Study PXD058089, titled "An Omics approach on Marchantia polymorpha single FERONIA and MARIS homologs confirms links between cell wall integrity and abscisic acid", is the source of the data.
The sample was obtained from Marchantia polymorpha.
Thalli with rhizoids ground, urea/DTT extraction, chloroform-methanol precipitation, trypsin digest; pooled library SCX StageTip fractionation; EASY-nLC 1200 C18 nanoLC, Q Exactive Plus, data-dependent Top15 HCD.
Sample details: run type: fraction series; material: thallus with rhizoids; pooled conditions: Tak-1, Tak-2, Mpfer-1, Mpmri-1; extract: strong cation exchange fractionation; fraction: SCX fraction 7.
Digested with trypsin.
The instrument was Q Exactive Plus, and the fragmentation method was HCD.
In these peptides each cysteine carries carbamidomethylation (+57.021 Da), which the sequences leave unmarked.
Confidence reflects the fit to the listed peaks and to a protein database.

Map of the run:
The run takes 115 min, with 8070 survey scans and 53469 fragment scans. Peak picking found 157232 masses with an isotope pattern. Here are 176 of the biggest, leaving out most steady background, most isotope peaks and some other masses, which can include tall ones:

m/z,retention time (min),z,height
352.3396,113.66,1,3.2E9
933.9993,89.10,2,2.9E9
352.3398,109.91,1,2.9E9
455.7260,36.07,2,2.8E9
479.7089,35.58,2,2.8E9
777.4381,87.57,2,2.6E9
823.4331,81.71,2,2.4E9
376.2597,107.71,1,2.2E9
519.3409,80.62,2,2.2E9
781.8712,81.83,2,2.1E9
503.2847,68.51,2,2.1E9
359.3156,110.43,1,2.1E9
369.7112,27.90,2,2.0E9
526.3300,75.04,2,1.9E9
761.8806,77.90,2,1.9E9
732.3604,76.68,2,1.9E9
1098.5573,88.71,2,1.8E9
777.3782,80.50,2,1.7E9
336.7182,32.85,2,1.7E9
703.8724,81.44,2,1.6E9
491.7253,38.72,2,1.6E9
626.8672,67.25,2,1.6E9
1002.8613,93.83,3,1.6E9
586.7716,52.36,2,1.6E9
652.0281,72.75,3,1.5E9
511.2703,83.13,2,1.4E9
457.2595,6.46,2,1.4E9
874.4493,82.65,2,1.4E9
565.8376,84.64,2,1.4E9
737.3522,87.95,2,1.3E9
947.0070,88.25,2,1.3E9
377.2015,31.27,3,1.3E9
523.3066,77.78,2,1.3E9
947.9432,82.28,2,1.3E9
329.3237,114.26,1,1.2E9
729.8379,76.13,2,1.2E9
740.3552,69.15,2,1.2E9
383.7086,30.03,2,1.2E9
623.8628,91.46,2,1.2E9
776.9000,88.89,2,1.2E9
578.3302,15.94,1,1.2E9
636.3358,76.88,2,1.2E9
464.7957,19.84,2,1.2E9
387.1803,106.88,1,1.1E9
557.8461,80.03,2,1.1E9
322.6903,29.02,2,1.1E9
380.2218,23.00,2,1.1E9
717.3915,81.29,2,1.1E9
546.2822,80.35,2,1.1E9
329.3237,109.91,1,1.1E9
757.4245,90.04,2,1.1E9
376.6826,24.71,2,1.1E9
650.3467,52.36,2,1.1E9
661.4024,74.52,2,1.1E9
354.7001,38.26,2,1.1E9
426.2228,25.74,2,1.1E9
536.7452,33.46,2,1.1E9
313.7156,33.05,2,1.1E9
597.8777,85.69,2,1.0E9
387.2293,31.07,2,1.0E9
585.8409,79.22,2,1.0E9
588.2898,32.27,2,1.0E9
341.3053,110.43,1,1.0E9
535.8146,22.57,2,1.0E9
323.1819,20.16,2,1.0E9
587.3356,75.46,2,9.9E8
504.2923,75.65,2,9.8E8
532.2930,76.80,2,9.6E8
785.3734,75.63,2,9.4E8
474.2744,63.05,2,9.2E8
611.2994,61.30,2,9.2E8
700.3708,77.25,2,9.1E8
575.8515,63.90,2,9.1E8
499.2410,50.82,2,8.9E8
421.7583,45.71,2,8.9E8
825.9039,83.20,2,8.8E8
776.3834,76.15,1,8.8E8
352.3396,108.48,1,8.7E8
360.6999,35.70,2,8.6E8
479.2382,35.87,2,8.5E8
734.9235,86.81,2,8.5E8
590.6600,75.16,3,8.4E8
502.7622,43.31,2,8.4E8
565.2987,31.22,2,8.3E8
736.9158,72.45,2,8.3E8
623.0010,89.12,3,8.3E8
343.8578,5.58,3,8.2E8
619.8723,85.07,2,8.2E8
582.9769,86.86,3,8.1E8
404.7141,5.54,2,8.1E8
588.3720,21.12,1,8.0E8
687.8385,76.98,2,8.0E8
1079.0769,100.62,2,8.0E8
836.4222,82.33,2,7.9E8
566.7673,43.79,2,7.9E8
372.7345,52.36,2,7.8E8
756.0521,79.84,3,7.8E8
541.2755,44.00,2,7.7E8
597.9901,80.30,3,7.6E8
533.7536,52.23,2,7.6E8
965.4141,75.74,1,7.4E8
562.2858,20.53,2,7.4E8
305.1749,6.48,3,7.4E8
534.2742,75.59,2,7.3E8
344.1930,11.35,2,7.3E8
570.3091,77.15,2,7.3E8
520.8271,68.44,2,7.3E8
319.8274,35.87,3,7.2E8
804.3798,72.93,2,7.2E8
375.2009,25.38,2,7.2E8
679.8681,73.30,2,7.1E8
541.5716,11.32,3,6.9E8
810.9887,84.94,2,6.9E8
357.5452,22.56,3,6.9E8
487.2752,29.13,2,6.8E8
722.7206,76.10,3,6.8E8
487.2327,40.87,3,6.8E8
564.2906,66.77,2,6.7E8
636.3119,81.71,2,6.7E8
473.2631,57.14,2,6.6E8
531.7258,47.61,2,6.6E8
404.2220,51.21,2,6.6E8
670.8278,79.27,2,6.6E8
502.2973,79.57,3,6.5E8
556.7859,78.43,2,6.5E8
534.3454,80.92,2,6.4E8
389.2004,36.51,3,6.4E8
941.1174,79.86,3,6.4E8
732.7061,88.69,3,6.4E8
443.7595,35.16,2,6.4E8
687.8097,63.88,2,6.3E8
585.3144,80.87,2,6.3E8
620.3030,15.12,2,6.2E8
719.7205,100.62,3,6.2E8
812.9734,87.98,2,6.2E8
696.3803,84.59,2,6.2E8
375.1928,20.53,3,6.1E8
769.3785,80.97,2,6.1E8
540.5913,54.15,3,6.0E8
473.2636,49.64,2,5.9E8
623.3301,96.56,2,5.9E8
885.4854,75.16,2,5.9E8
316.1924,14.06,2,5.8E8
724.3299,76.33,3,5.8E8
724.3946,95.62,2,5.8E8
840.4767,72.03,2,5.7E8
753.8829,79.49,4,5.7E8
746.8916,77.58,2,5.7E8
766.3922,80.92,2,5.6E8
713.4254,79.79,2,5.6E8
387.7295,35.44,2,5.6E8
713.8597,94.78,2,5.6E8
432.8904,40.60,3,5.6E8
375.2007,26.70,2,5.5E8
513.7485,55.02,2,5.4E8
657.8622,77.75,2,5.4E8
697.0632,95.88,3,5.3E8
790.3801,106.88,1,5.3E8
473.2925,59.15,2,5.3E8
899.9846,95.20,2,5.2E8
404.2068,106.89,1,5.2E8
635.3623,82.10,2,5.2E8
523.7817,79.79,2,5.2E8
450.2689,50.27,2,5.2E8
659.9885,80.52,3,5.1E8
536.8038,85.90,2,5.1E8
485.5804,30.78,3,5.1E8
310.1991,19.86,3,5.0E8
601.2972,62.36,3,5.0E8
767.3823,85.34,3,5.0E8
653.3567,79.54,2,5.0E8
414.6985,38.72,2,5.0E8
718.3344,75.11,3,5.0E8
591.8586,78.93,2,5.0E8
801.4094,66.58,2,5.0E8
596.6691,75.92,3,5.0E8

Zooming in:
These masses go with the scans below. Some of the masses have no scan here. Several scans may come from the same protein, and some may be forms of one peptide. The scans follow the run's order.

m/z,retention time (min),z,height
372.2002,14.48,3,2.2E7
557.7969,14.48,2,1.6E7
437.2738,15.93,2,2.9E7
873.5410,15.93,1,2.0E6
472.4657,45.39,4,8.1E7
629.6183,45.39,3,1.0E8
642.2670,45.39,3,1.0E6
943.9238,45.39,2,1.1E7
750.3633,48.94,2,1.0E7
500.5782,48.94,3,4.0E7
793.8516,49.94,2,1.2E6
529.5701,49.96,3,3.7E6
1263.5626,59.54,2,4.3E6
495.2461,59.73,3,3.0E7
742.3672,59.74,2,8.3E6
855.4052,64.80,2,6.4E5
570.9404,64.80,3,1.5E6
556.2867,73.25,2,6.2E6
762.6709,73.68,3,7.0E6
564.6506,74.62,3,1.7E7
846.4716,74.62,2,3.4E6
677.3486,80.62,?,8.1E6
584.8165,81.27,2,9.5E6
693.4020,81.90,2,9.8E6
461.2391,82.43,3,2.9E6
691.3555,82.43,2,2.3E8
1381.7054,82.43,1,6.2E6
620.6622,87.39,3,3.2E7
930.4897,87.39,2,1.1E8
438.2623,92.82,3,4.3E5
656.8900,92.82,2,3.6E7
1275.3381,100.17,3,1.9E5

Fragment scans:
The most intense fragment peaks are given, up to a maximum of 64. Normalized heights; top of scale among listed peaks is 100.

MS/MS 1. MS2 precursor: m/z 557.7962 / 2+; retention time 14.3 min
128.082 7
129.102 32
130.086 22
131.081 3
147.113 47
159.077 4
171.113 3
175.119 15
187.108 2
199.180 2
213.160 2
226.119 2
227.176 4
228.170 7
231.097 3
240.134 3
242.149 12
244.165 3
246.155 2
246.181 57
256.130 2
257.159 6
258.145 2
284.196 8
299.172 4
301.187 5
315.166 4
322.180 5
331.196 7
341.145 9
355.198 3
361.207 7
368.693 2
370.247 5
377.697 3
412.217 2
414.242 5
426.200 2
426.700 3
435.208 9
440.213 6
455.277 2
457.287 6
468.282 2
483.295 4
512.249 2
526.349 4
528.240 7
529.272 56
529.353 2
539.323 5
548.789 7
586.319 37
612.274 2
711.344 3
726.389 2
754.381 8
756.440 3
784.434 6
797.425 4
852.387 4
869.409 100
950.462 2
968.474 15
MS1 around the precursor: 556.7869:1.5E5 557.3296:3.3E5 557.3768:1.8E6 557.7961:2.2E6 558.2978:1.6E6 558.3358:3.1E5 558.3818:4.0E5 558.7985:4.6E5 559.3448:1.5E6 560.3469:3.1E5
Peak labels: 147.11 (y1); 246.18 (y2); 361.21 (y3); 586.32 (y5); 159.08 (b2); 258.15 (b3); 414.24 (b4); 529.27 (b5); 754.38 (b7); 377.70 (b7++); 869.41 (b8); 435.21 (b8++); 968.47 (b9); 129.10 (y1-H2O); 130.09 (y1-NH3); 228.17 (y2-H2O); 240.13 (b3-H2O); 512.25 (b5-NH3); 368.69 (b7-H2O++); 852.39 (b8-NH3); 426.20 (b8-H2O++); 426.70 (b8-NH3++); 950.46 (b9-H2O); 131.08 (a2); 726.39 (a7); 548.79 (p-H2O++); 226.12 (internal PQ); 341.15 (internal DPQ); 440.21 (internal PQDV)
Possible peptides:
1. GTVRDPQDVK (confidence 99%)

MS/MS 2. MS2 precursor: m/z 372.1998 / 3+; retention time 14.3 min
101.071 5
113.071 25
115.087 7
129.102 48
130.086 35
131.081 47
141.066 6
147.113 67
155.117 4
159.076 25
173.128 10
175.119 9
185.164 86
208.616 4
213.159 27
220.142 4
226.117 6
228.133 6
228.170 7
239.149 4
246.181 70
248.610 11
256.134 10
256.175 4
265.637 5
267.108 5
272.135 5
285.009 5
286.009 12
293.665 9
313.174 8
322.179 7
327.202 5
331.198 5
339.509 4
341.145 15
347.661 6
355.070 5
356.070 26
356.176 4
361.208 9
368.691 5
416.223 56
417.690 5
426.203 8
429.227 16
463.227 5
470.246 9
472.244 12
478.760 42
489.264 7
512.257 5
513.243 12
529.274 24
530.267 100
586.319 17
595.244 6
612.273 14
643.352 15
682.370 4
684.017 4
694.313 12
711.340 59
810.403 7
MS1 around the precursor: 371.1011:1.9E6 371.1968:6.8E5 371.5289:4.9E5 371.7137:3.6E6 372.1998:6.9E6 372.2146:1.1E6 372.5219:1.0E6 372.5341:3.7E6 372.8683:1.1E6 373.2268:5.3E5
Same neutral mass as scan 1, at another charge and at about the same time. Recurring here: that scan's b2, b5, y1, y2, y3 and y5.
Peak labels: 147.11 (y1); 246.18 (y2); 361.21 (y3); 489.26 (y4); 586.32 (y5); 293.67 (y5++); 429.23 (y7++); 478.76 (y8++); 159.08 (b2); 529.27 (b5); 129.10 (y1-H2O); 130.09 (y1-NH3); 228.17 (y2-H2O); 472.24 (y4-NH3); 470.25 (y8-NH3++); 141.07 (b2-H2O); 256.13 (b5-H2O++); 368.69 (b7-H2O++); 426.20 (b8-H2O++); 131.08 (a2); 341.15 (internal DPQ); 101.07 (imm. Q)
Possible peptides:
1. GTVRDPQDVK (confidence 99%)
Likely co-fragmented peptide: VINPSGR (2+), giving 175.12 (y1); 213.16 (b2); 327.20 (b3); 416.22 (y4); 530.27 (y5); 643.35 (y6)

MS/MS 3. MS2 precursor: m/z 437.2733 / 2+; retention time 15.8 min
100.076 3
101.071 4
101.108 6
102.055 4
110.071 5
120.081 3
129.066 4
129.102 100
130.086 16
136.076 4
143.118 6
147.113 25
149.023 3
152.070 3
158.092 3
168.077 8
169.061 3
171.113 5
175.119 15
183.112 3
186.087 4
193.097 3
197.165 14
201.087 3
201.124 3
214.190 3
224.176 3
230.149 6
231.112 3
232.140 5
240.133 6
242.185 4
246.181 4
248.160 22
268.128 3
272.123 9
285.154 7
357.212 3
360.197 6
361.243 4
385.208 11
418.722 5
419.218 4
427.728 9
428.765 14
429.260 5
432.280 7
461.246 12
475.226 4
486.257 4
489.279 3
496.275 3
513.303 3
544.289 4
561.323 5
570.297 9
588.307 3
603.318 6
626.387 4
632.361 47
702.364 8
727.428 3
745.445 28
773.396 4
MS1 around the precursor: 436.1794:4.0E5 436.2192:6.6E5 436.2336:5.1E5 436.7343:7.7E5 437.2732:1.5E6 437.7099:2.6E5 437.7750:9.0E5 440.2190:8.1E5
Peak labels: 147.11 (y1); 248.16 (y2); 361.24 (y3); 432.28 (y4); 561.32 (y5); 632.36 (y6); 745.45 (y7); 242.19 (b2); 513.30 (b5); 626.39 (b6); 727.43 (b7); 129.10 (y1-H2O); 130.09 (y1-NH3); 230.15 (y2-H2O); 224.18 (b2-H2O); 496.28 (b5-NH3); 101.11 (a1); 214.19 (a2); 272.12 (internal AEA); 385.21 (internal IAEA); 102.06 (imm. E)
Possible peptides:
1. KIAEAITK (confidence 99%)

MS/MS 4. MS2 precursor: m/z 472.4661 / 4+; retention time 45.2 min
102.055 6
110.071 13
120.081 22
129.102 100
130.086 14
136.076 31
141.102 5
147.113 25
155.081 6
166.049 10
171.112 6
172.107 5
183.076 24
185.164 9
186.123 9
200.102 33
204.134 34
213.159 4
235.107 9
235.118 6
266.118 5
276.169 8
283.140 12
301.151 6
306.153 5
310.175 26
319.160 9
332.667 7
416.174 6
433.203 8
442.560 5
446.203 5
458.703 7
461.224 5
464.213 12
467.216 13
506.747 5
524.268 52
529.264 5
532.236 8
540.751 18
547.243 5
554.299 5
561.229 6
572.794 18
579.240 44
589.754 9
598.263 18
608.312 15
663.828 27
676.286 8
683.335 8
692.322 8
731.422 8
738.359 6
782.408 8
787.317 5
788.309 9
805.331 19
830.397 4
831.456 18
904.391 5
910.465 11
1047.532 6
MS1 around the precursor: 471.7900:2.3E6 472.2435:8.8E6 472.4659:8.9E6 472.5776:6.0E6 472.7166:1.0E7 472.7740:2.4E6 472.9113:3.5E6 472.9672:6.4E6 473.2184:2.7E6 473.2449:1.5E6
Peak labels: 147.11 (y1); 204.13 (y2); 319.16 (y3); 433.20 (y4); 547.24 (y5); 676.29 (y6); 805.33 (y7); 467.22 (y8++); 540.75 (y9++); 598.26 (y10++); 301.15 (b3); 464.21 (b4); 579.24 (b5); 692.32 (b6); 129.10 (y1-H2O); 130.09 (y1-NH3); 186.12 (y2-H2O); 416.17 (y4-NH3); 787.32 (y7-H2O); 788.31 (y7-NH3); 458.70 (y8-NH3++); 532.24 (y9-NH3++); 589.75 (y10-NH3++); 283.14 (b3-H2O); 446.20 (b4-H2O); 561.23 (b5-H2O); 276.17 (internal FK); 102.06 (imm. E); 120.08 (imm. F); 136.08 (imm. Y)
Possible peptides:
1. DGKYDLDFKEENNDGK (confidence 99%)
Likely co-fragmented peptide: AQAPHQVEMIYK (3+), giving 200.10 (b2); 310.18 (y2); 554.30 (y4); 782.41 (y6); 910.47 (y7); 1047.53 (y8)

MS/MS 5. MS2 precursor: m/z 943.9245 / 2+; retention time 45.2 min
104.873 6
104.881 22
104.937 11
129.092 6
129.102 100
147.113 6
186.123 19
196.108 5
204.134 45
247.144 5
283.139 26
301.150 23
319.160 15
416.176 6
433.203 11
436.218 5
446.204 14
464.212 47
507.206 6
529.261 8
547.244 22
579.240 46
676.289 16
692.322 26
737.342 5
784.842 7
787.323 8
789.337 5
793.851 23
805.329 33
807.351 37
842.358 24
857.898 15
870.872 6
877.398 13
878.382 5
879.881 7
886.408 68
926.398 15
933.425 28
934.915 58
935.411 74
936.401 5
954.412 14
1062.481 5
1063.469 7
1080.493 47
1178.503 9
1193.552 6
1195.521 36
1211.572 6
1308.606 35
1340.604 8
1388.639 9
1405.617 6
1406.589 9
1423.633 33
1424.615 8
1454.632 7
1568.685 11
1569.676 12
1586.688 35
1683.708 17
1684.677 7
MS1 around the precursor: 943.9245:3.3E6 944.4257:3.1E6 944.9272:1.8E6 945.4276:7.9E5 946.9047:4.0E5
Same neutral mass as scan 4, in a different charge state and at about the same time. Shared peaks include that scan's b6, y1, y2, y3, y4, y5, y6 and y7.
Peak labels: 147.11 (y1); 204.13 (y2); 319.16 (y3); 433.20 (y4); 547.24 (y5); 676.29 (y6); 805.33 (y7); 933.43 (y8); 1080.49 (y9); 1195.52 (y10); 1308.61 (y11); 1423.63 (y12); 1586.69 (y13); 793.85 (y13++); 857.90 (y14++); 886.41 (y15++); 301.15 (b3); 464.21 (b4); 579.24 (b5); 692.32 (b6); 807.35 (b7); 954.41 (b8); 1340.60 (b11); 1454.63 (b12); 1568.69 (b13); 784.84 (b13++); 1683.71 (b14); 842.36 (b14++); 870.87 (b15++); 129.10 (y1-H2O); 186.12 (y2-H2O); 416.18 (y4-NH3); 787.32 (y7-H2O); 1062.48 (y9-H2O); 1063.47 (y9-NH3); 1178.50 (y10-NH3); 1405.62 (y12-H2O); 1569.68 (y13-NH3); 877.40 (y15-H2O++); 283.14 (b3-H2O); 446.20 (b4-H2O); 789.34 (b7-H2O); 936.40 (b8-H2O); 1193.55 (b10-H2O); 436.22 (a4); 934.92 (p-H2O++); 935.41 (p-NH3++); 507.21 (internal YDLD)
Possible peptides:
1. DGKYDLDFKEENNDGK (confidence 99%)

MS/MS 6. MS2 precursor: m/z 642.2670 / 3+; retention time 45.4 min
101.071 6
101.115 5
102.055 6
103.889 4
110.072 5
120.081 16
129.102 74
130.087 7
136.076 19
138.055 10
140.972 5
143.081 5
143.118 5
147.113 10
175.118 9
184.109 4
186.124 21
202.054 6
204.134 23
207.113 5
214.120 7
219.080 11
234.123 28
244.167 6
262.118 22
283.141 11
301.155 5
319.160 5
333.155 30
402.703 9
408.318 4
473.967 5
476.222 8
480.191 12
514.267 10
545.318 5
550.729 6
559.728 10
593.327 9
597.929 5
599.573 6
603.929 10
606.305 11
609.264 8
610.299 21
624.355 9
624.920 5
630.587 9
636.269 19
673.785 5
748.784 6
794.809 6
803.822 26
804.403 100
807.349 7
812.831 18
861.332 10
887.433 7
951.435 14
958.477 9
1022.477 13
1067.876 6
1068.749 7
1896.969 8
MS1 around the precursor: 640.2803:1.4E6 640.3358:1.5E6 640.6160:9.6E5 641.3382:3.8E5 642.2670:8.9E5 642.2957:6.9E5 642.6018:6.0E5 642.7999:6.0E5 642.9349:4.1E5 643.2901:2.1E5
Peak labels: 147.11 (y1); 204.13 (y2); 319.16 (y3); 559.73 (y9++); 673.79 (y11++); 812.83 (y13++); 603.93 (y15+++); 301.16 (b3); 807.35 (b7); 803.82 (b13++); 861.33 (b14++); 129.10 (y1-H2O); 130.09 (y1-NH3); 186.12 (y2-H2O); 550.73 (y9-H2O++); 283.14 (b3-H2O); 794.81 (b13-H2O++); 636.27 (p-H2O+++); 102.06 (imm. E); 120.08 (imm. F); 136.08 (imm. Y)
Possible peptides:
1. DGKYDLDFKEENNDGK + a calcium ion in place of two protons (+37.947 Da) (site open) (confidence 40%)

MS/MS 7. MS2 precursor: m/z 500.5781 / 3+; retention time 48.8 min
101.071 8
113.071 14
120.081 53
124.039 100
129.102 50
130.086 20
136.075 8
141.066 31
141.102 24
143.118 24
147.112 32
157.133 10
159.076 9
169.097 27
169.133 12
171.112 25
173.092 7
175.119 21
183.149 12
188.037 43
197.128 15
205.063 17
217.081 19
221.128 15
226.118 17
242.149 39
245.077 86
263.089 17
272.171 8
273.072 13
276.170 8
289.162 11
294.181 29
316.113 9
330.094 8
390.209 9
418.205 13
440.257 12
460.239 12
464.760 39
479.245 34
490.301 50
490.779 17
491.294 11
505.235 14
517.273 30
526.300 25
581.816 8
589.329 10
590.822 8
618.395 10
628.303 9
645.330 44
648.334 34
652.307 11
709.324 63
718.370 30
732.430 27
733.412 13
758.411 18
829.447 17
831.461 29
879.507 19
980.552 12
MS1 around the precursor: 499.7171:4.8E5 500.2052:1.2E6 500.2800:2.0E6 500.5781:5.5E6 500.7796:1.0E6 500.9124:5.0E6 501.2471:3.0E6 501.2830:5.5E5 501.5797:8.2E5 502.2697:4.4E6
Peak labels: 147.11 (y1); 294.18 (y2); 197.13 (y3++); 490.30 (y4); 618.40 (y5); 879.51 (y7); 440.26 (y7++); 980.55 (y8); 490.78 (y8++); 526.30 (y9++); 590.82 (y10++); 648.33 (y11++); 205.06 (b2); 129.10 (y1-H2O); 130.09 (y1-NH3); 276.17 (y2-H2O); 581.82 (y10-H2O++); 141.07 (b2-CH4SO); 479.25 (p-CH4SO+++); 316.11 (internal DEA); 120.08 (imm. F)
Possible peptides:
1. GM[+15.9949]DEATFNKPVFK (confidence 99%)

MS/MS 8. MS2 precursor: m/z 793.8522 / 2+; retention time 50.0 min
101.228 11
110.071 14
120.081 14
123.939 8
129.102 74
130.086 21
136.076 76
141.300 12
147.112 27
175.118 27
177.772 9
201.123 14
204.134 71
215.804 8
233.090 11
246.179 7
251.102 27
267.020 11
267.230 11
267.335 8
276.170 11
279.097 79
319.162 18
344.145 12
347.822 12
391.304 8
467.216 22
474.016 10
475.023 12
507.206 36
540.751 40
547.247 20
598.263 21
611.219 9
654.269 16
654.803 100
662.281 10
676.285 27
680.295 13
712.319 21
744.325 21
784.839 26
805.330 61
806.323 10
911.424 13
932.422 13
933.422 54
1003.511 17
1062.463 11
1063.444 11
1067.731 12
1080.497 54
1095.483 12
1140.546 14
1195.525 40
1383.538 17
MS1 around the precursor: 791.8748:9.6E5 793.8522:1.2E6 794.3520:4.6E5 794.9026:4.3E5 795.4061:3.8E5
Relative to scan 5, the neutral mass is about 300.14 Da lighter. Recurring here: scan 5's y2, y3, y5, y6, y7, y8, y9 and y10. Shifted by that mass: scan 5's b5 to 279.10 (b2 here), b7 to 507.21 (b4 here), b8 to 654.27 (b5 here).
Peak labels: 147.11 (y1); 204.13 (y2); 319.16 (y3); 547.25 (y5); 676.29 (y6); 805.33 (y7); 933.42 (y8); 467.22 (y8++); 1080.50 (y9); 540.75 (y9++); 1195.53 (y10); 598.26 (y10++); 654.80 (y11++); 712.32 (y12++); 279.10 (b2); 507.21 (b4); 654.27 (b5); 911.42 (b7); 129.10 (y1-H2O); 130.09 (y1-NH3); 251.10 (a2); 784.84 (p-H2O++); 276.17 (internal FK); 344.15 (internal DLD); 120.08 (imm. F); 136.08 (imm. Y)
Possible peptides:
1. YDLDFKEENNDGK (confidence 99%)

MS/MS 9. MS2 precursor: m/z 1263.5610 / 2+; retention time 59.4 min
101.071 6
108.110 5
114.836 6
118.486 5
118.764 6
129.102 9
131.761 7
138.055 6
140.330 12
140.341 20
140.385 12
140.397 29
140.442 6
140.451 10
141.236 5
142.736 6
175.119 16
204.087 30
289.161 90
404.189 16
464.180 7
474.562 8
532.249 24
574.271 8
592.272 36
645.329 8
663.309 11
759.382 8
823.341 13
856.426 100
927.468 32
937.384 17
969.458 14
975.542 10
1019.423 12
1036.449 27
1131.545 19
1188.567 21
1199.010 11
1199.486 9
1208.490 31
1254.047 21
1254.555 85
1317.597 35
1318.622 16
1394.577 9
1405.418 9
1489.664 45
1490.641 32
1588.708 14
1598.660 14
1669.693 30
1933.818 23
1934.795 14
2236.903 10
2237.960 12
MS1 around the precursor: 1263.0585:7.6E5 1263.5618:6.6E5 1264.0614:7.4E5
Peak labels: 175.12 (y1); 289.16 (y2); 404.19 (y3); 532.25 (y4); 645.33 (y5); 759.38 (y6); 856.43 (y7); 927.47 (y8); 1131.55 (y10); 1188.57 (y11); 1317.60 (y12); 1489.66 (y14); 1588.71 (y15); 1933.82 (y18); 1199.01 (y22++); 592.27 (b5); 663.31 (b6); 823.34 (b7); 937.38 (b8); 1036.45 (b9); 1208.49 (b11); 1394.58 (b13); 1598.66 (b15); 1669.69 (b16); 574.27 (b5-H2O); 1019.42 (b9-NH3); 1254.05 (p-H2O++); 1254.56 (p-NH3++); 464.18 (internal YGQD); 101.07 (imm. Q)
Possible peptides:
1. KYGQDACNVGDEGGFAPNIQDNR as its M+1 isotope (confidence 99%)

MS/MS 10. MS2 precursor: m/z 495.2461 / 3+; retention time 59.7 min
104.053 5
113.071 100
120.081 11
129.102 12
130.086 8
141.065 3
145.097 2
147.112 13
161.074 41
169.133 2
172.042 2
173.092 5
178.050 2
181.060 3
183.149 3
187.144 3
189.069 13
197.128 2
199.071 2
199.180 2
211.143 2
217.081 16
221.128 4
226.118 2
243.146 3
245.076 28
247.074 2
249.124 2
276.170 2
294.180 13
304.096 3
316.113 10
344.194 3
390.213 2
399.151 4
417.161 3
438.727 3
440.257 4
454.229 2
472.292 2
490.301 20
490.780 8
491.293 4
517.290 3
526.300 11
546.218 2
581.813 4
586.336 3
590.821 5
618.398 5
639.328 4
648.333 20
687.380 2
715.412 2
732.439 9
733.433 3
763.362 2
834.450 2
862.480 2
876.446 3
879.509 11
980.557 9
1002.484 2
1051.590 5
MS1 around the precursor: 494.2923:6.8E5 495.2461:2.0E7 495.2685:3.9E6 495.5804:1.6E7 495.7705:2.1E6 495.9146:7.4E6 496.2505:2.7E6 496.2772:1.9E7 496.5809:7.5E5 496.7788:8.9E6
Against scan 7, the neutral mass is about 16.00 Da lighter. The peaks in common include scan 7's y5, y7, y7++, y8, y8++, y9++, y10++ and y11++. Moved by the same mass: that scan's b2 to 189.07.
Peak labels: 147.11 (y1); 294.18 (y2); 197.13 (y3++); 490.30 (y4); 618.40 (y5); 732.44 (y6); 879.51 (y7); 440.26 (y7++); 980.56 (y8); 490.78 (y8++); 1051.59 (y9); 526.30 (y9++); 590.82 (y10++); 648.33 (y11++); 189.07 (b2); 304.10 (b3); 129.10 (y1-H2O); 130.09 (y1-NH3); 276.17 (y2-H2O); 472.29 (y4-H2O); 715.41 (y6-NH3); 862.48 (y7-NH3); 517.29 (y9-H2O++); 581.81 (y10-H2O++); 639.33 (y11-H2O++); 161.07 (a2); 145.10 (internal AT-CO); 173.09 (internal AT); 217.08 (internal DE-CO); 221.13 (internal TF-CO); 243.15 (internal NK); 245.08 (internal DE); 247.07 (internal MD); 249.12 (internal TF); 316.11 (internal DEA); 344.19 (internal PVF); 390.21 (internal FNK); 417.16 (internal DEAT); 104.05 (imm. M); 120.08 (imm. F)
Possible peptides:
1. GMDEATFNKPVFK (confidence 99%)

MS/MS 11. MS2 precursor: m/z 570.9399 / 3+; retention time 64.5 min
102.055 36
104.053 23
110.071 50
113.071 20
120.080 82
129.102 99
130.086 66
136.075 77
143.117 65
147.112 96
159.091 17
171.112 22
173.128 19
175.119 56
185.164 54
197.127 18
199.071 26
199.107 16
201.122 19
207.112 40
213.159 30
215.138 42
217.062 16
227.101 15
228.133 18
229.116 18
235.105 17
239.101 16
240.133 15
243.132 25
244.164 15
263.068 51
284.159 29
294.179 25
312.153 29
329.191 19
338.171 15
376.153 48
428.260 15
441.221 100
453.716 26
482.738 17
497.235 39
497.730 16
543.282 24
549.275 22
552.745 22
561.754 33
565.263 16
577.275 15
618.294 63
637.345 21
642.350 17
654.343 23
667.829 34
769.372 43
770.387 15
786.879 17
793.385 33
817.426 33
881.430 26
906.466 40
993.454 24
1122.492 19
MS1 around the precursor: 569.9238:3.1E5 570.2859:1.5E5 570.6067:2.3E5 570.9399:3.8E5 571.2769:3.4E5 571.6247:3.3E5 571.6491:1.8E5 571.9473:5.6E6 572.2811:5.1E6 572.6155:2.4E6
Peak labels: 147.11 (y1); 284.16 (y5++); 654.34 (y6); 769.37 (y7); 453.72 (y8++); 993.45 (y9); 497.24 (y9++); 1122.49 (y10); 561.75 (y10++); 618.29 (y11++); 667.83 (y12++); 263.07 (b2); 376.15 (b3); 129.10 (y1-H2O); 130.09 (y1-NH3); 552.75 (y10-H2O++); 199.07 (b2-CH4SO); 312.15 (b3-CH4SO); 549.28 (p-CH4SO+++); 102.06 (imm. E); 104.05 (imm. M); 110.07 (imm. H); 120.08 (imm. F)
Possible peptides:
1. M[+15.9949]DLVIESHDSSFSVK as its M+1 isotope (confidence 99%)

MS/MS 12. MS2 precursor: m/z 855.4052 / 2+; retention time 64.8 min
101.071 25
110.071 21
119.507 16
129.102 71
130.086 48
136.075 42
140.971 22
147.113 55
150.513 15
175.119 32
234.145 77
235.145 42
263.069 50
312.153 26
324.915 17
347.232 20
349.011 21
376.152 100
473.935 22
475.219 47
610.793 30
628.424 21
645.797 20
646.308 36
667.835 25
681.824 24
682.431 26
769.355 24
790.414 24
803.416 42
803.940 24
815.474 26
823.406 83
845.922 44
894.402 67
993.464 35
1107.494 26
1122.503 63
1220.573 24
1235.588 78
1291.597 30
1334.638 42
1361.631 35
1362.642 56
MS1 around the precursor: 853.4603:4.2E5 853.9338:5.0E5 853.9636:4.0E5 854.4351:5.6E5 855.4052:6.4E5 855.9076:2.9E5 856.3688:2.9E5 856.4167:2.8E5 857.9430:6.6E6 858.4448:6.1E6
Peak labels: 147.11 (y1); 993.46 (y9); 1122.50 (y10); 1235.59 (y11); 667.84 (y12++); 263.07 (b2); 376.15 (b3); 475.22 (b4); 129.10 (y1-H2O); 130.09 (y1-NH3); 312.15 (b3-CH4SO); 823.41 (p-CH4SO++); 110.07 (imm. H)
Possible peptides:
1. M[+15.9949]DLVIESHDSSFSVK (confidence 90%)

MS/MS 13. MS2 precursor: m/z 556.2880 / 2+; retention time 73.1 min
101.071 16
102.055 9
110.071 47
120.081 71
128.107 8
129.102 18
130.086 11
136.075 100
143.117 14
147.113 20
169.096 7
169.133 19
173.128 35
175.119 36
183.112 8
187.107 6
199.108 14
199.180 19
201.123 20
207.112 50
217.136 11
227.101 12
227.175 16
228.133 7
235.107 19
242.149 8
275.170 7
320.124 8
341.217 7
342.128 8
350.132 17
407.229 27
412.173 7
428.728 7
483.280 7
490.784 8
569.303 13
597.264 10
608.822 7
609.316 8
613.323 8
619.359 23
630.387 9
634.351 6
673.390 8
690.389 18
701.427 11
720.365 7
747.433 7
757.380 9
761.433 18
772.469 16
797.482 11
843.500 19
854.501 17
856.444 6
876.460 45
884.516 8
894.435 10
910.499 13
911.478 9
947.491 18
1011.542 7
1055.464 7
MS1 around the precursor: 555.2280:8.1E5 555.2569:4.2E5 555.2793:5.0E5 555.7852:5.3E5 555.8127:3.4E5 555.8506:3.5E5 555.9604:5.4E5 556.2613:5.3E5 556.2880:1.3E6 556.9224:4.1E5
Peak labels: 175.12 (y1); 619.36 (y5); 690.39 (y6); 761.43 (y7); 876.46 (y8); 947.49 (y9); 235.11 (b2); 350.13 (b3); 207.11 (a2); 136.08 (imm. Y)
Possible peptides:
1. YADAASMLLR as its M+1 isotope (confidence 99%)

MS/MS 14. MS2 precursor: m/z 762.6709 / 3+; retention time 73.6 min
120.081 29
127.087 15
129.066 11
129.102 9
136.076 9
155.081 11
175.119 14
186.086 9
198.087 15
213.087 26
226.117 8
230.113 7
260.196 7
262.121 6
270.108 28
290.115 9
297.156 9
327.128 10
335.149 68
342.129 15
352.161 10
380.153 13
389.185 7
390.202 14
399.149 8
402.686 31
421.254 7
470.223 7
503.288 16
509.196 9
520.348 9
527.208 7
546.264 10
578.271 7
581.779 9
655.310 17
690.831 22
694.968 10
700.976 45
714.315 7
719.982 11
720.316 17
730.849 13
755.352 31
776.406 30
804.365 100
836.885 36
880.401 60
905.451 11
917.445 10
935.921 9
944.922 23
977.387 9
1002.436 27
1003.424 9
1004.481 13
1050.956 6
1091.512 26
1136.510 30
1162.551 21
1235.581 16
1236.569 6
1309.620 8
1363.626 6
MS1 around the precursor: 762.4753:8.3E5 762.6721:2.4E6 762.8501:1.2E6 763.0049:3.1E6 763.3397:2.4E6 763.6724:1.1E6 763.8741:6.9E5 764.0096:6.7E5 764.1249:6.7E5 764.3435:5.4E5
Peak labels: 175.12 (y1); 335.15 (y2); 578.27 (y4); 804.37 (y6); 402.69 (y6++); 917.45 (y7); 1004.48 (y8); 1091.51 (y9); 546.26 (y9++); 1162.55 (y10); 581.78 (y10++); 1309.62 (y11); 655.31 (y11++); 690.83 (y12++); 755.35 (y13++); 836.89 (y14++); 880.40 (y15++); 944.92 (y16++); 1002.44 (y17++); 1050.96 (y18++); 700.98 (y18+++); 719.98 (y19+++); 129.07 (b2); 186.09 (b3); 527.21 (b6); 977.39 (b10); 1363.63 (y12-NH3); 935.92 (y16-H2O++); 380.15 (b5-H2O); 509.20 (b6-H2O); 127.09 (internal GP-CO); 155.08 (internal GP); 213.09 (internal PD); 270.11 (internal GPD); 327.13 (internal GGPD); 342.13 (internal PDE); 399.15 (internal GPDE); 470.22 (internal PEKD); 120.08 (imm. F); 136.08 (imm. Y); 720.32 (y19+++ M+1)
Possible peptides:
1. AGGPDESYEAFASSLPEKDCR (confidence 99%)

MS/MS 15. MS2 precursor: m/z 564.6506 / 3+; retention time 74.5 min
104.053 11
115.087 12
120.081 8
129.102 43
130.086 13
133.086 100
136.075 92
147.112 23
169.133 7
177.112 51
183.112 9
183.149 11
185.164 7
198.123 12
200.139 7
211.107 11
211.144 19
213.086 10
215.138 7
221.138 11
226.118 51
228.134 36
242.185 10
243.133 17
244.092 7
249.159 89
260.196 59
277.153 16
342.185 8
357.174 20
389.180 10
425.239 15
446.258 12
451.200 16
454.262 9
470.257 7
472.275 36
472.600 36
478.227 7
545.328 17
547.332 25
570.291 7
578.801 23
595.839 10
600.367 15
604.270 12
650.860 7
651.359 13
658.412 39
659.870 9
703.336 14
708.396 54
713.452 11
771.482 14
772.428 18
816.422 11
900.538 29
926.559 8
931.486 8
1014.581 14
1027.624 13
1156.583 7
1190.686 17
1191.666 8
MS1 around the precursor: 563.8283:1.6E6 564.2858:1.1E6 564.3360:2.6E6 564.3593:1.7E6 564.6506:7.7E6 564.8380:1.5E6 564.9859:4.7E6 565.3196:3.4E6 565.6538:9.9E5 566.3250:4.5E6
Peak labels: 147.11 (y1); 260.20 (y2); 472.28 (y4); 600.37 (y5); 713.45 (y6); 926.56 (y8); 1027.62 (y9); 1190.69 (y10); 595.84 (y10++); 659.87 (y11++); 708.40 (y12++); 472.60 (y12+++); 277.15 (b2); 129.10 (y1-H2O); 130.09 (y1-NH3); 242.19 (y2-H2O); 454.26 (y4-H2O); 651.36 (y11-NH3++); 249.16 (a2); 389.18 (internal YPQ); 478.23 (internal YTNV); 604.27 (internal PQYTN); 703.34 (internal PQYTNV); 136.08 (imm. Y)
Possible peptides:
1. LYPQYTNVLKPDLK (confidence 99%)

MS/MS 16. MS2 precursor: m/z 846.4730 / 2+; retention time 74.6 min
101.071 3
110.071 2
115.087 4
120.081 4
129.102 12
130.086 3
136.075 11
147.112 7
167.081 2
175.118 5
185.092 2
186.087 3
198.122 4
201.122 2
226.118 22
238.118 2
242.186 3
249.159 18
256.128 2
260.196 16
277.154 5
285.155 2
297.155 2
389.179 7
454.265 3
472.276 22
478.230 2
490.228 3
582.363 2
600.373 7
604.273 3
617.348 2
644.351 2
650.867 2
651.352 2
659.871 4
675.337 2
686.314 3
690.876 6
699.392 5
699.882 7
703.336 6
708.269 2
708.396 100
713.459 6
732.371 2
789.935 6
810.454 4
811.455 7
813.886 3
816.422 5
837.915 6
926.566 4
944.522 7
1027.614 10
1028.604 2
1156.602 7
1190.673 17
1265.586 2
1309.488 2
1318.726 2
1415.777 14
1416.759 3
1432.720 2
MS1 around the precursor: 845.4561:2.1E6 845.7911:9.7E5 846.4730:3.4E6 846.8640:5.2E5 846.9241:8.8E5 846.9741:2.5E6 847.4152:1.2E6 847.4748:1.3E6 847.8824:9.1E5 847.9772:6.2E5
The same neutral mass as scan 15, at another charge and at about the same time. The peaks in common include scan 15's y4, y5, y6, y8, y9, y10, y11++ and y12++.
Peak labels: 147.11 (y1); 260.20 (y2); 472.28 (y4); 600.37 (y5); 713.46 (y6); 926.57 (y8); 1027.61 (y9); 1190.67 (y10); 1318.73 (y11); 659.87 (y11++); 1415.78 (y12); 708.40 (y12++); 789.94 (y13++); 277.15 (b2); 129.10 (y1-H2O); 130.09 (y1-NH3); 242.19 (y2-H2O); 454.27 (y4-H2O); 582.36 (y5-H2O); 650.87 (y11-H2O++); 651.35 (y11-NH3++); 699.39 (y12-H2O++); 699.88 (y12-NH3++); 249.16 (a2); 198.12 (internal PQ-CO); 226.12 (internal PQ); 389.18 (internal YPQ); 478.23 (internal YTNV); 490.23 (internal PQYT); 604.27 (internal PQYTN); 703.34 (internal PQYTNV); 101.07 (imm. Q); 136.08 (imm. Y)
Possible peptides:
1. LYPQYTNVLKPDLK (confidence 99%)

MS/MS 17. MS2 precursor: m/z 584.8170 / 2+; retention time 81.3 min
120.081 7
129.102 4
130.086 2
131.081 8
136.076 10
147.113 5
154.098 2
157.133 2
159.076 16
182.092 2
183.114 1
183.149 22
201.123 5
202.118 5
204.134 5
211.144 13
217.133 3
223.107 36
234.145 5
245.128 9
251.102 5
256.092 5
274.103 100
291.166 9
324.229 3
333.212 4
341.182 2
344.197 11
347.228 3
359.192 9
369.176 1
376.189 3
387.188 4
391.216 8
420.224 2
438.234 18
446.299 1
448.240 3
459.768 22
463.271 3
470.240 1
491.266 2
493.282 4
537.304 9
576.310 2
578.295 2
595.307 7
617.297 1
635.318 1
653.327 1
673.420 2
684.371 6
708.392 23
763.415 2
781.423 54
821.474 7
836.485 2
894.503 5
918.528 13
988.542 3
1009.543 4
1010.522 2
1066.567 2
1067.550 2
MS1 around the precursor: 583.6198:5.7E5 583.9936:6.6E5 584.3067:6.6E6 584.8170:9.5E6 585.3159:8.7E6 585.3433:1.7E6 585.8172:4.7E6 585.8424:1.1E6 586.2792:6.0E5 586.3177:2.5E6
Peak labels: 147.11 (y1); 234.15 (y2); 333.21 (y3); 448.24 (y4); 595.31 (y5); 708.39 (y6); 821.47 (y7); 918.53 (y8); 459.77 (y8++); 251.10 (b2); 129.10 (y1-H2O); 130.09 (y1-NH3); 223.11 (a2); 324.23 (internal PIL); 376.19 (internal LFD); 120.08 (imm. F); 136.08 (imm. Y)
Possible peptides:
1. SYPILFDVSK (confidence 99%)
Likely co-fragmented peptide: EGFYNIVSLK (2+), giving 347.23 (y3); 446.30 (y4); 673.42 (y6); 836.49 (y7)

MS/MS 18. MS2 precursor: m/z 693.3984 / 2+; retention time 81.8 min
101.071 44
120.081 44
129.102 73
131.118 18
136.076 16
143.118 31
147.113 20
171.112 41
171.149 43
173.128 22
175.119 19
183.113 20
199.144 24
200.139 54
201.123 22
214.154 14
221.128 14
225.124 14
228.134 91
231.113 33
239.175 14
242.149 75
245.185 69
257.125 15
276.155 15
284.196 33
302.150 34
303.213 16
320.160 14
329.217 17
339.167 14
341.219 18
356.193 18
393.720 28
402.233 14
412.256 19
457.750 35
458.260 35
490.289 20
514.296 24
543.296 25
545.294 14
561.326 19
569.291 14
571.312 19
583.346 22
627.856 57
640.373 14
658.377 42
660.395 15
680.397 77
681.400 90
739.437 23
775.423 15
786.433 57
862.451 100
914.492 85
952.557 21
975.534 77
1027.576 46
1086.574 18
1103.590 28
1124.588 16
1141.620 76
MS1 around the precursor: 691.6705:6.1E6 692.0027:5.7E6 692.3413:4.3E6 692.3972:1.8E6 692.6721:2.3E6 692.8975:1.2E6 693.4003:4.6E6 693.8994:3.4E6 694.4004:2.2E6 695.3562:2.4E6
Peak labels: 245.19 (y2); 329.22 (b3); 458.26 (b4); 545.29 (b5); 658.38 (b6); 786.43 (b7); 393.72 (b7++); 914.49 (b8); 457.75 (b8++); 1027.58 (b9); 514.30 (b9++); 1141.62 (b10); 571.31 (b10++); 627.86 (b11++); 341.22 (y3-H2O); 583.35 (y5-NH3); 1124.59 (b10-NH3); 356.19 (internal QLN); 101.07 (imm. Q)
Possible peptides:
1. KTVESLQQLNLL (confidence 90%)

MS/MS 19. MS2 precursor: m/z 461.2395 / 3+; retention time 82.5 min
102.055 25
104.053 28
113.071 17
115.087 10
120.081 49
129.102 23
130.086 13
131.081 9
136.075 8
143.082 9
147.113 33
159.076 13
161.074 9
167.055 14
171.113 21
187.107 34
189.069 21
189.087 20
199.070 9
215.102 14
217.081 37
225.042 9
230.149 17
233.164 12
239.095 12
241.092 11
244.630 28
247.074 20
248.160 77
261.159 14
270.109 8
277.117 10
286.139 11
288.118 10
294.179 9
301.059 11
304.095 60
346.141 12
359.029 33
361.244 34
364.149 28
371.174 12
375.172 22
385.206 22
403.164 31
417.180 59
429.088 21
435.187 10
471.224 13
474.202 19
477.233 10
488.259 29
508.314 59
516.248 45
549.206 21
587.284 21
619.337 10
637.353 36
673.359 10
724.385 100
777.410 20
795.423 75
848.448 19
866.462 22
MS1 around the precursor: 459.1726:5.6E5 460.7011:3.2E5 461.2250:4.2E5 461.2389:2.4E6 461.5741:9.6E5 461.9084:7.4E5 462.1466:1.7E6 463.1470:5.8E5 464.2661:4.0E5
Peak labels: 147.11 (y1); 248.16 (y2); 361.24 (y3); 508.31 (y4); 637.35 (y5); 724.39 (y6); 795.42 (y7); 866.46 (y8); 171.11 (b2); 417.18 (b4); 516.25 (b5); 587.28 (b6); 129.10 (y1-H2O); 130.09 (y1-NH3); 230.15 (y2-H2O); 777.41 (y7-H2O); 848.45 (y8-H2O); 115.09 (internal AA-CO); 131.08 (internal AS-CO); 143.08 (internal AA); 159.08 (internal AS); 161.07 (internal GM-CO); 187.11 (internal DV-CO); 189.07 (internal GM); 189.09 (internal SE-CO); 199.07 (internal SE-H2O); 215.10 (internal DV); 217.08 (internal SE); 233.16 (internal FL-CO); 247.07 (internal MD); 261.16 (internal FL); 270.11 (internal ASE-H2O); 277.12 (internal EF); 286.14 (internal DVA); 288.12 (internal ASE); 304.10 (internal GMD); 346.14 (internal MDV); 364.15 (internal SEF); 403.16 (internal GMDV); 435.19 (internal ASEF); 477.23 (internal SEFL); 102.06 (imm. E); 104.05 (imm. M); 120.08 (imm. F)
Possible peptides:
1. IGMDVAASEFLTK (confidence 99%)

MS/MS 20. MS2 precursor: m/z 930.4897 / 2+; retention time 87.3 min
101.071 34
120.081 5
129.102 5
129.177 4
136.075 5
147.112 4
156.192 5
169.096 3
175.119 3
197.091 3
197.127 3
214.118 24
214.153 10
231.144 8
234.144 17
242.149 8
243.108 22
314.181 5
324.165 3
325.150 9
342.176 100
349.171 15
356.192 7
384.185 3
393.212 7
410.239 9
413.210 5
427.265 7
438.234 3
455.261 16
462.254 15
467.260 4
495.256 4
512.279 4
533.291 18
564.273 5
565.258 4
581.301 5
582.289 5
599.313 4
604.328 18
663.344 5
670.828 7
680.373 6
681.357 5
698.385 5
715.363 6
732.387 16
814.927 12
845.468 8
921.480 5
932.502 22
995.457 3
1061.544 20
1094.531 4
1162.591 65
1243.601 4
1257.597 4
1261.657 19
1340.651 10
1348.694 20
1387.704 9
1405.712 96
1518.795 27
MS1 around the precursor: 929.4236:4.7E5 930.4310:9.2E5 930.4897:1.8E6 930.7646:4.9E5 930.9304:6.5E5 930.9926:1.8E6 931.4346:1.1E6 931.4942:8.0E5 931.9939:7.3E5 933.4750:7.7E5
Peak labels: 147.11 (y1); 234.14 (y2); 349.17 (y3); 462.25 (y4); 533.29 (y5); 604.33 (y6); 732.39 (y7); 845.47 (y8); 932.50 (y9); 1061.54 (y10); 1162.59 (y11); 1261.66 (y12); 1348.69 (y13); 1405.71 (y14); 1518.80 (y15); 214.12 (b2); 342.18 (b3); 455.26 (b4); 512.28 (b5); 599.31 (b6); 698.39 (b7); 129.10 (y1-H2O); 715.36 (y7-NH3); 1387.70 (y14-H2O); 814.93 (y16-H2O++); 197.09 (b2-NH3); 324.17 (b3-H2O); 325.15 (b3-NH3); 438.23 (b4-NH3); 495.26 (b5-NH3); 581.30 (b6-H2O); 582.29 (b6-NH3); 680.37 (b7-H2O); 681.36 (b7-NH3); 314.18 (a3); 427.27 (a4); 921.48 (p-H2O++); 214.15 (internal QI-CO); 242.15 (internal QI); 243.11 (internal NQ); 356.19 (internal NQI); 413.21 (internal NQIG); 101.07 (imm. Q)
Possible peptides:
1. VNQIGSVTESIQAALDSK (confidence 98%)

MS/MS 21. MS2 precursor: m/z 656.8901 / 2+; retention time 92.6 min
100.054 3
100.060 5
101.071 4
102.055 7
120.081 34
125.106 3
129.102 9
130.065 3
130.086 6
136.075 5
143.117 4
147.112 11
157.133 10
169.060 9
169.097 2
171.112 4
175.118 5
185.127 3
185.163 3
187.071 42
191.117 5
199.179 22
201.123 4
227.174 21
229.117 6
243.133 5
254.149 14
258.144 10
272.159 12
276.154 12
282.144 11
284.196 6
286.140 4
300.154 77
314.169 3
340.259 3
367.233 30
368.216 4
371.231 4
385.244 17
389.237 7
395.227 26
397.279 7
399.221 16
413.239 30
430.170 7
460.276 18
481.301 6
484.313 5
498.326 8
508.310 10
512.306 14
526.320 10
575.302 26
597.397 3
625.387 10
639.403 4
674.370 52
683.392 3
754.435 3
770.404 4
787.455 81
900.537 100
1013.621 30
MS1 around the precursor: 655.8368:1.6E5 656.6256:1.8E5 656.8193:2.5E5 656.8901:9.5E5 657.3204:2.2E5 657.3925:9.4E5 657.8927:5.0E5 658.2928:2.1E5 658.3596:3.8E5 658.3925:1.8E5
Peak labels: 147.11 (y1); 276.15 (y2); 389.24 (y3); 460.28 (y4); 575.30 (y5); 674.37 (y6); 787.46 (y7); 900.54 (y8); 1013.62 (y9); 187.07 (b2); 300.15 (b3); 413.24 (b4); 526.32 (b5); 639.40 (b6); 129.10 (y1-H2O); 130.09 (y1-NH3); 258.14 (y2-H2O); 371.23 (y3-H2O); 169.06 (b2-H2O); 282.14 (b3-H2O); 395.23 (b4-H2O); 508.31 (b5-H2O); 102.06 (a1); 272.16 (a3); 385.24 (a4); 498.33 (a5); 143.12 (internal GL-CO); 157.13 (internal AI-CO); 171.11 (internal GL); 185.13 (internal AI); 199.18 (internal LI-CO); 227.17 (internal LI); 243.13 (internal IE); 284.20 (internal GLI); 286.14 (internal VDA); 314.17 (internal AIE); 340.26 (internal LIL); 397.28 (internal GLIL); 399.22 (internal LVDA)
Possible peptides:
1. EGLILLVDAIEK (confidence 99%)

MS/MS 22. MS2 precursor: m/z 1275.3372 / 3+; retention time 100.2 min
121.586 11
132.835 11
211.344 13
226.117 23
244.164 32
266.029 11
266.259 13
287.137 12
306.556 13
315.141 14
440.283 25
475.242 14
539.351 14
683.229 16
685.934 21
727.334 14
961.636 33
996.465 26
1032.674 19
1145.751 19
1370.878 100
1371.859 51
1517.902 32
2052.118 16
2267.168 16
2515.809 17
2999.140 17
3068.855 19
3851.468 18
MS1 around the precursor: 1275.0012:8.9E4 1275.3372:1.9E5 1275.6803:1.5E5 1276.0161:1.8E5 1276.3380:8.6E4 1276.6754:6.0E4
Peak labels: 244.16 (y2); 440.28 (y4); 539.35 (y5); 961.64 (y9); 1032.67 (y10); 1145.75 (y11); 1370.88 (y13); 685.93 (y13++); 226.12 (internal PQ); 315.14 (internal WQ)
Possible peptides:
1. DPTEAGTNSLGTSGPTYTQLWQFPQIAPILVVPVPK as its M+1 isotope (confidence 55%)

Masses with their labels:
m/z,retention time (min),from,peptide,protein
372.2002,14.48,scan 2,GTVRDPQDVK,NAD-dependent epimerase/dehydratase domain-containing protein (A0A2R6X9R6)
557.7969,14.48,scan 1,GTVRDPQDVK,NAD-dependent epimerase/dehydratase domain-containing protein (A0A2R6X9R6)
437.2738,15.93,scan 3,KIAEAITK,phosphopyruvate hydratase (A0A176VEL9)
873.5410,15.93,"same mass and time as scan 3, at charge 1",KIAEAITK,phosphopyruvate hydratase (A0A176VEL9)
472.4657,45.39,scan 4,DGKYDLDFKEENNDGK,phosphopyruvate hydratase (A0A176VEL9)
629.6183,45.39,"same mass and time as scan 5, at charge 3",DGKYDLDFKEENNDGK,phosphopyruvate hydratase (A0A176VEL9)
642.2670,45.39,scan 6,DGKYDLDFKEENNDGK with a calcium ion in place of two protons (+37.947 Da); the site is not settled (only a guess),"phosphopyruvate hydratase (A0A176VEL9), if the peptide is right"
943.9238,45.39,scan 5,DGKYDLDFKEENNDGK,phosphopyruvate hydratase (A0A176VEL9)
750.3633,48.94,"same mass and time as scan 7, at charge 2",GM[+15.9949]DEATFNKPVFK,NAD-dependent epimerase/dehydratase domain-containing protein (A0A2R6X9R6)
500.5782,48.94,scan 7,GM[+15.9949]DEATFNKPVFK,NAD-dependent epimerase/dehydratase domain-containing protein (A0A2R6X9R6)
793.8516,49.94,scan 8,YDLDFKEENNDGK,phosphopyruvate hydratase (A0A176VEL9)
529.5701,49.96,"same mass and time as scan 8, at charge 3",YDLDFKEENNDGK,phosphopyruvate hydratase (A0A176VEL9)
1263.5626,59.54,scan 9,KYGQDACNVGDEGGFAPNIQDNR as its M+1 isotope,phosphopyruvate hydratase (A0A176VEL9)
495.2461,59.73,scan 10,GMDEATFNKPVFK,NAD-dependent epimerase/dehydratase domain-containing protein (A0A2R6X9R6)
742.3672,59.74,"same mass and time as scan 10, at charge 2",GMDEATFNKPVFK,NAD-dependent epimerase/dehydratase domain-containing protein (A0A2R6X9R6)
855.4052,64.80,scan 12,M[+15.9949]DLVIESHDSSFSVK,Allene oxide synthase (A0AAF6B376)
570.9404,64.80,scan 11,M[+15.9949]DLVIESHDSSFSVK as its M+1 isotope,Allene oxide synthase (A0AAF6B376)
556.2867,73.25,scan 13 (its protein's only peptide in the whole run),YADAASMLLR as its M+1 isotope,Gamma-soluble NSF attachment protein (A0A176W0X5) (rests on one peptide)
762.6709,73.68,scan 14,AGGPDESYEAFASSLPEKDCR,ADF-H domain-containing protein (A0A176W9W4)
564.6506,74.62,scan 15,LYPQYTNVLKPDLK,NAD-dependent epimerase/dehydratase domain-containing protein (A0A2R6X9R6)
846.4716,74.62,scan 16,LYPQYTNVLKPDLK,NAD-dependent epimerase/dehydratase domain-containing protein (A0A2R6X9R6)
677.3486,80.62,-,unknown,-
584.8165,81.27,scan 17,SYPILFDVSK,Allene oxide synthase (A0AAF6B376)
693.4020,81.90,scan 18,KTVESLQQLNLL,NAD-dependent epimerase/dehydratase domain-containing protein (A0A2R6X9R6)
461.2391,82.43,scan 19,IGMDVAASEFLTK,phosphopyruvate hydratase (A0A176VEL9)
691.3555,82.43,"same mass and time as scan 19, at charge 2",IGMDVAASEFLTK,phosphopyruvate hydratase (A0A176VEL9)
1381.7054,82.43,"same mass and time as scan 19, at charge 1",IGMDVAASEFLTK,phosphopyruvate hydratase (A0A176VEL9)
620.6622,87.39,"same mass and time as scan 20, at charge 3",VNQIGSVTESIQAALDSK,phosphopyruvate hydratase (A0A176VEL9)
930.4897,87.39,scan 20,VNQIGSVTESIQAALDSK,phosphopyruvate hydratase (A0A176VEL9)
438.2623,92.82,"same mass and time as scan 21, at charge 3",EGLILLVDAIEK,phosphopyruvate hydratase (A0A176VEL9)
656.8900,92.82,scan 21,EGLILLVDAIEK,phosphopyruvate hydratase (A0A176VEL9)
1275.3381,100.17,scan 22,DPTEAGTNSLGTSGPTYTQLWQFPQIAPILVVPVPK as its M+1 isotope (uncertain),"Allene oxide synthase (A0AAF6B376), if the peptide is right"

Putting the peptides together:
- Scans 1, 2, 7, 10, 15, 16 and 18: 4 peptides of NAD-dependent epimerase/dehydratase domain-containing protein (MARPO_0028s0133, A0A2R6X9R6). These scans cover residues 32-41, 273-299 and 321-332 of its 332 residues.
- Scans 3, 4, 5, 8, 9, 19, 20 and 21: 7 peptides of phosphopyruvate hydratase (AXG93_2839s1230, A0A176VEL9). These scans cover residues 246-280, 289-317, 376-383 and 393-410 of its 479 residues. Scan 6 may belong here too.
- Scans 11, 12 and 17: 2 peptides of Allene oxide synthase (Mp_3g21350, A0AAF6B376). These scans cover residues 82-91 and 364-378 of its 481 residues. Scan 22 may belong here too.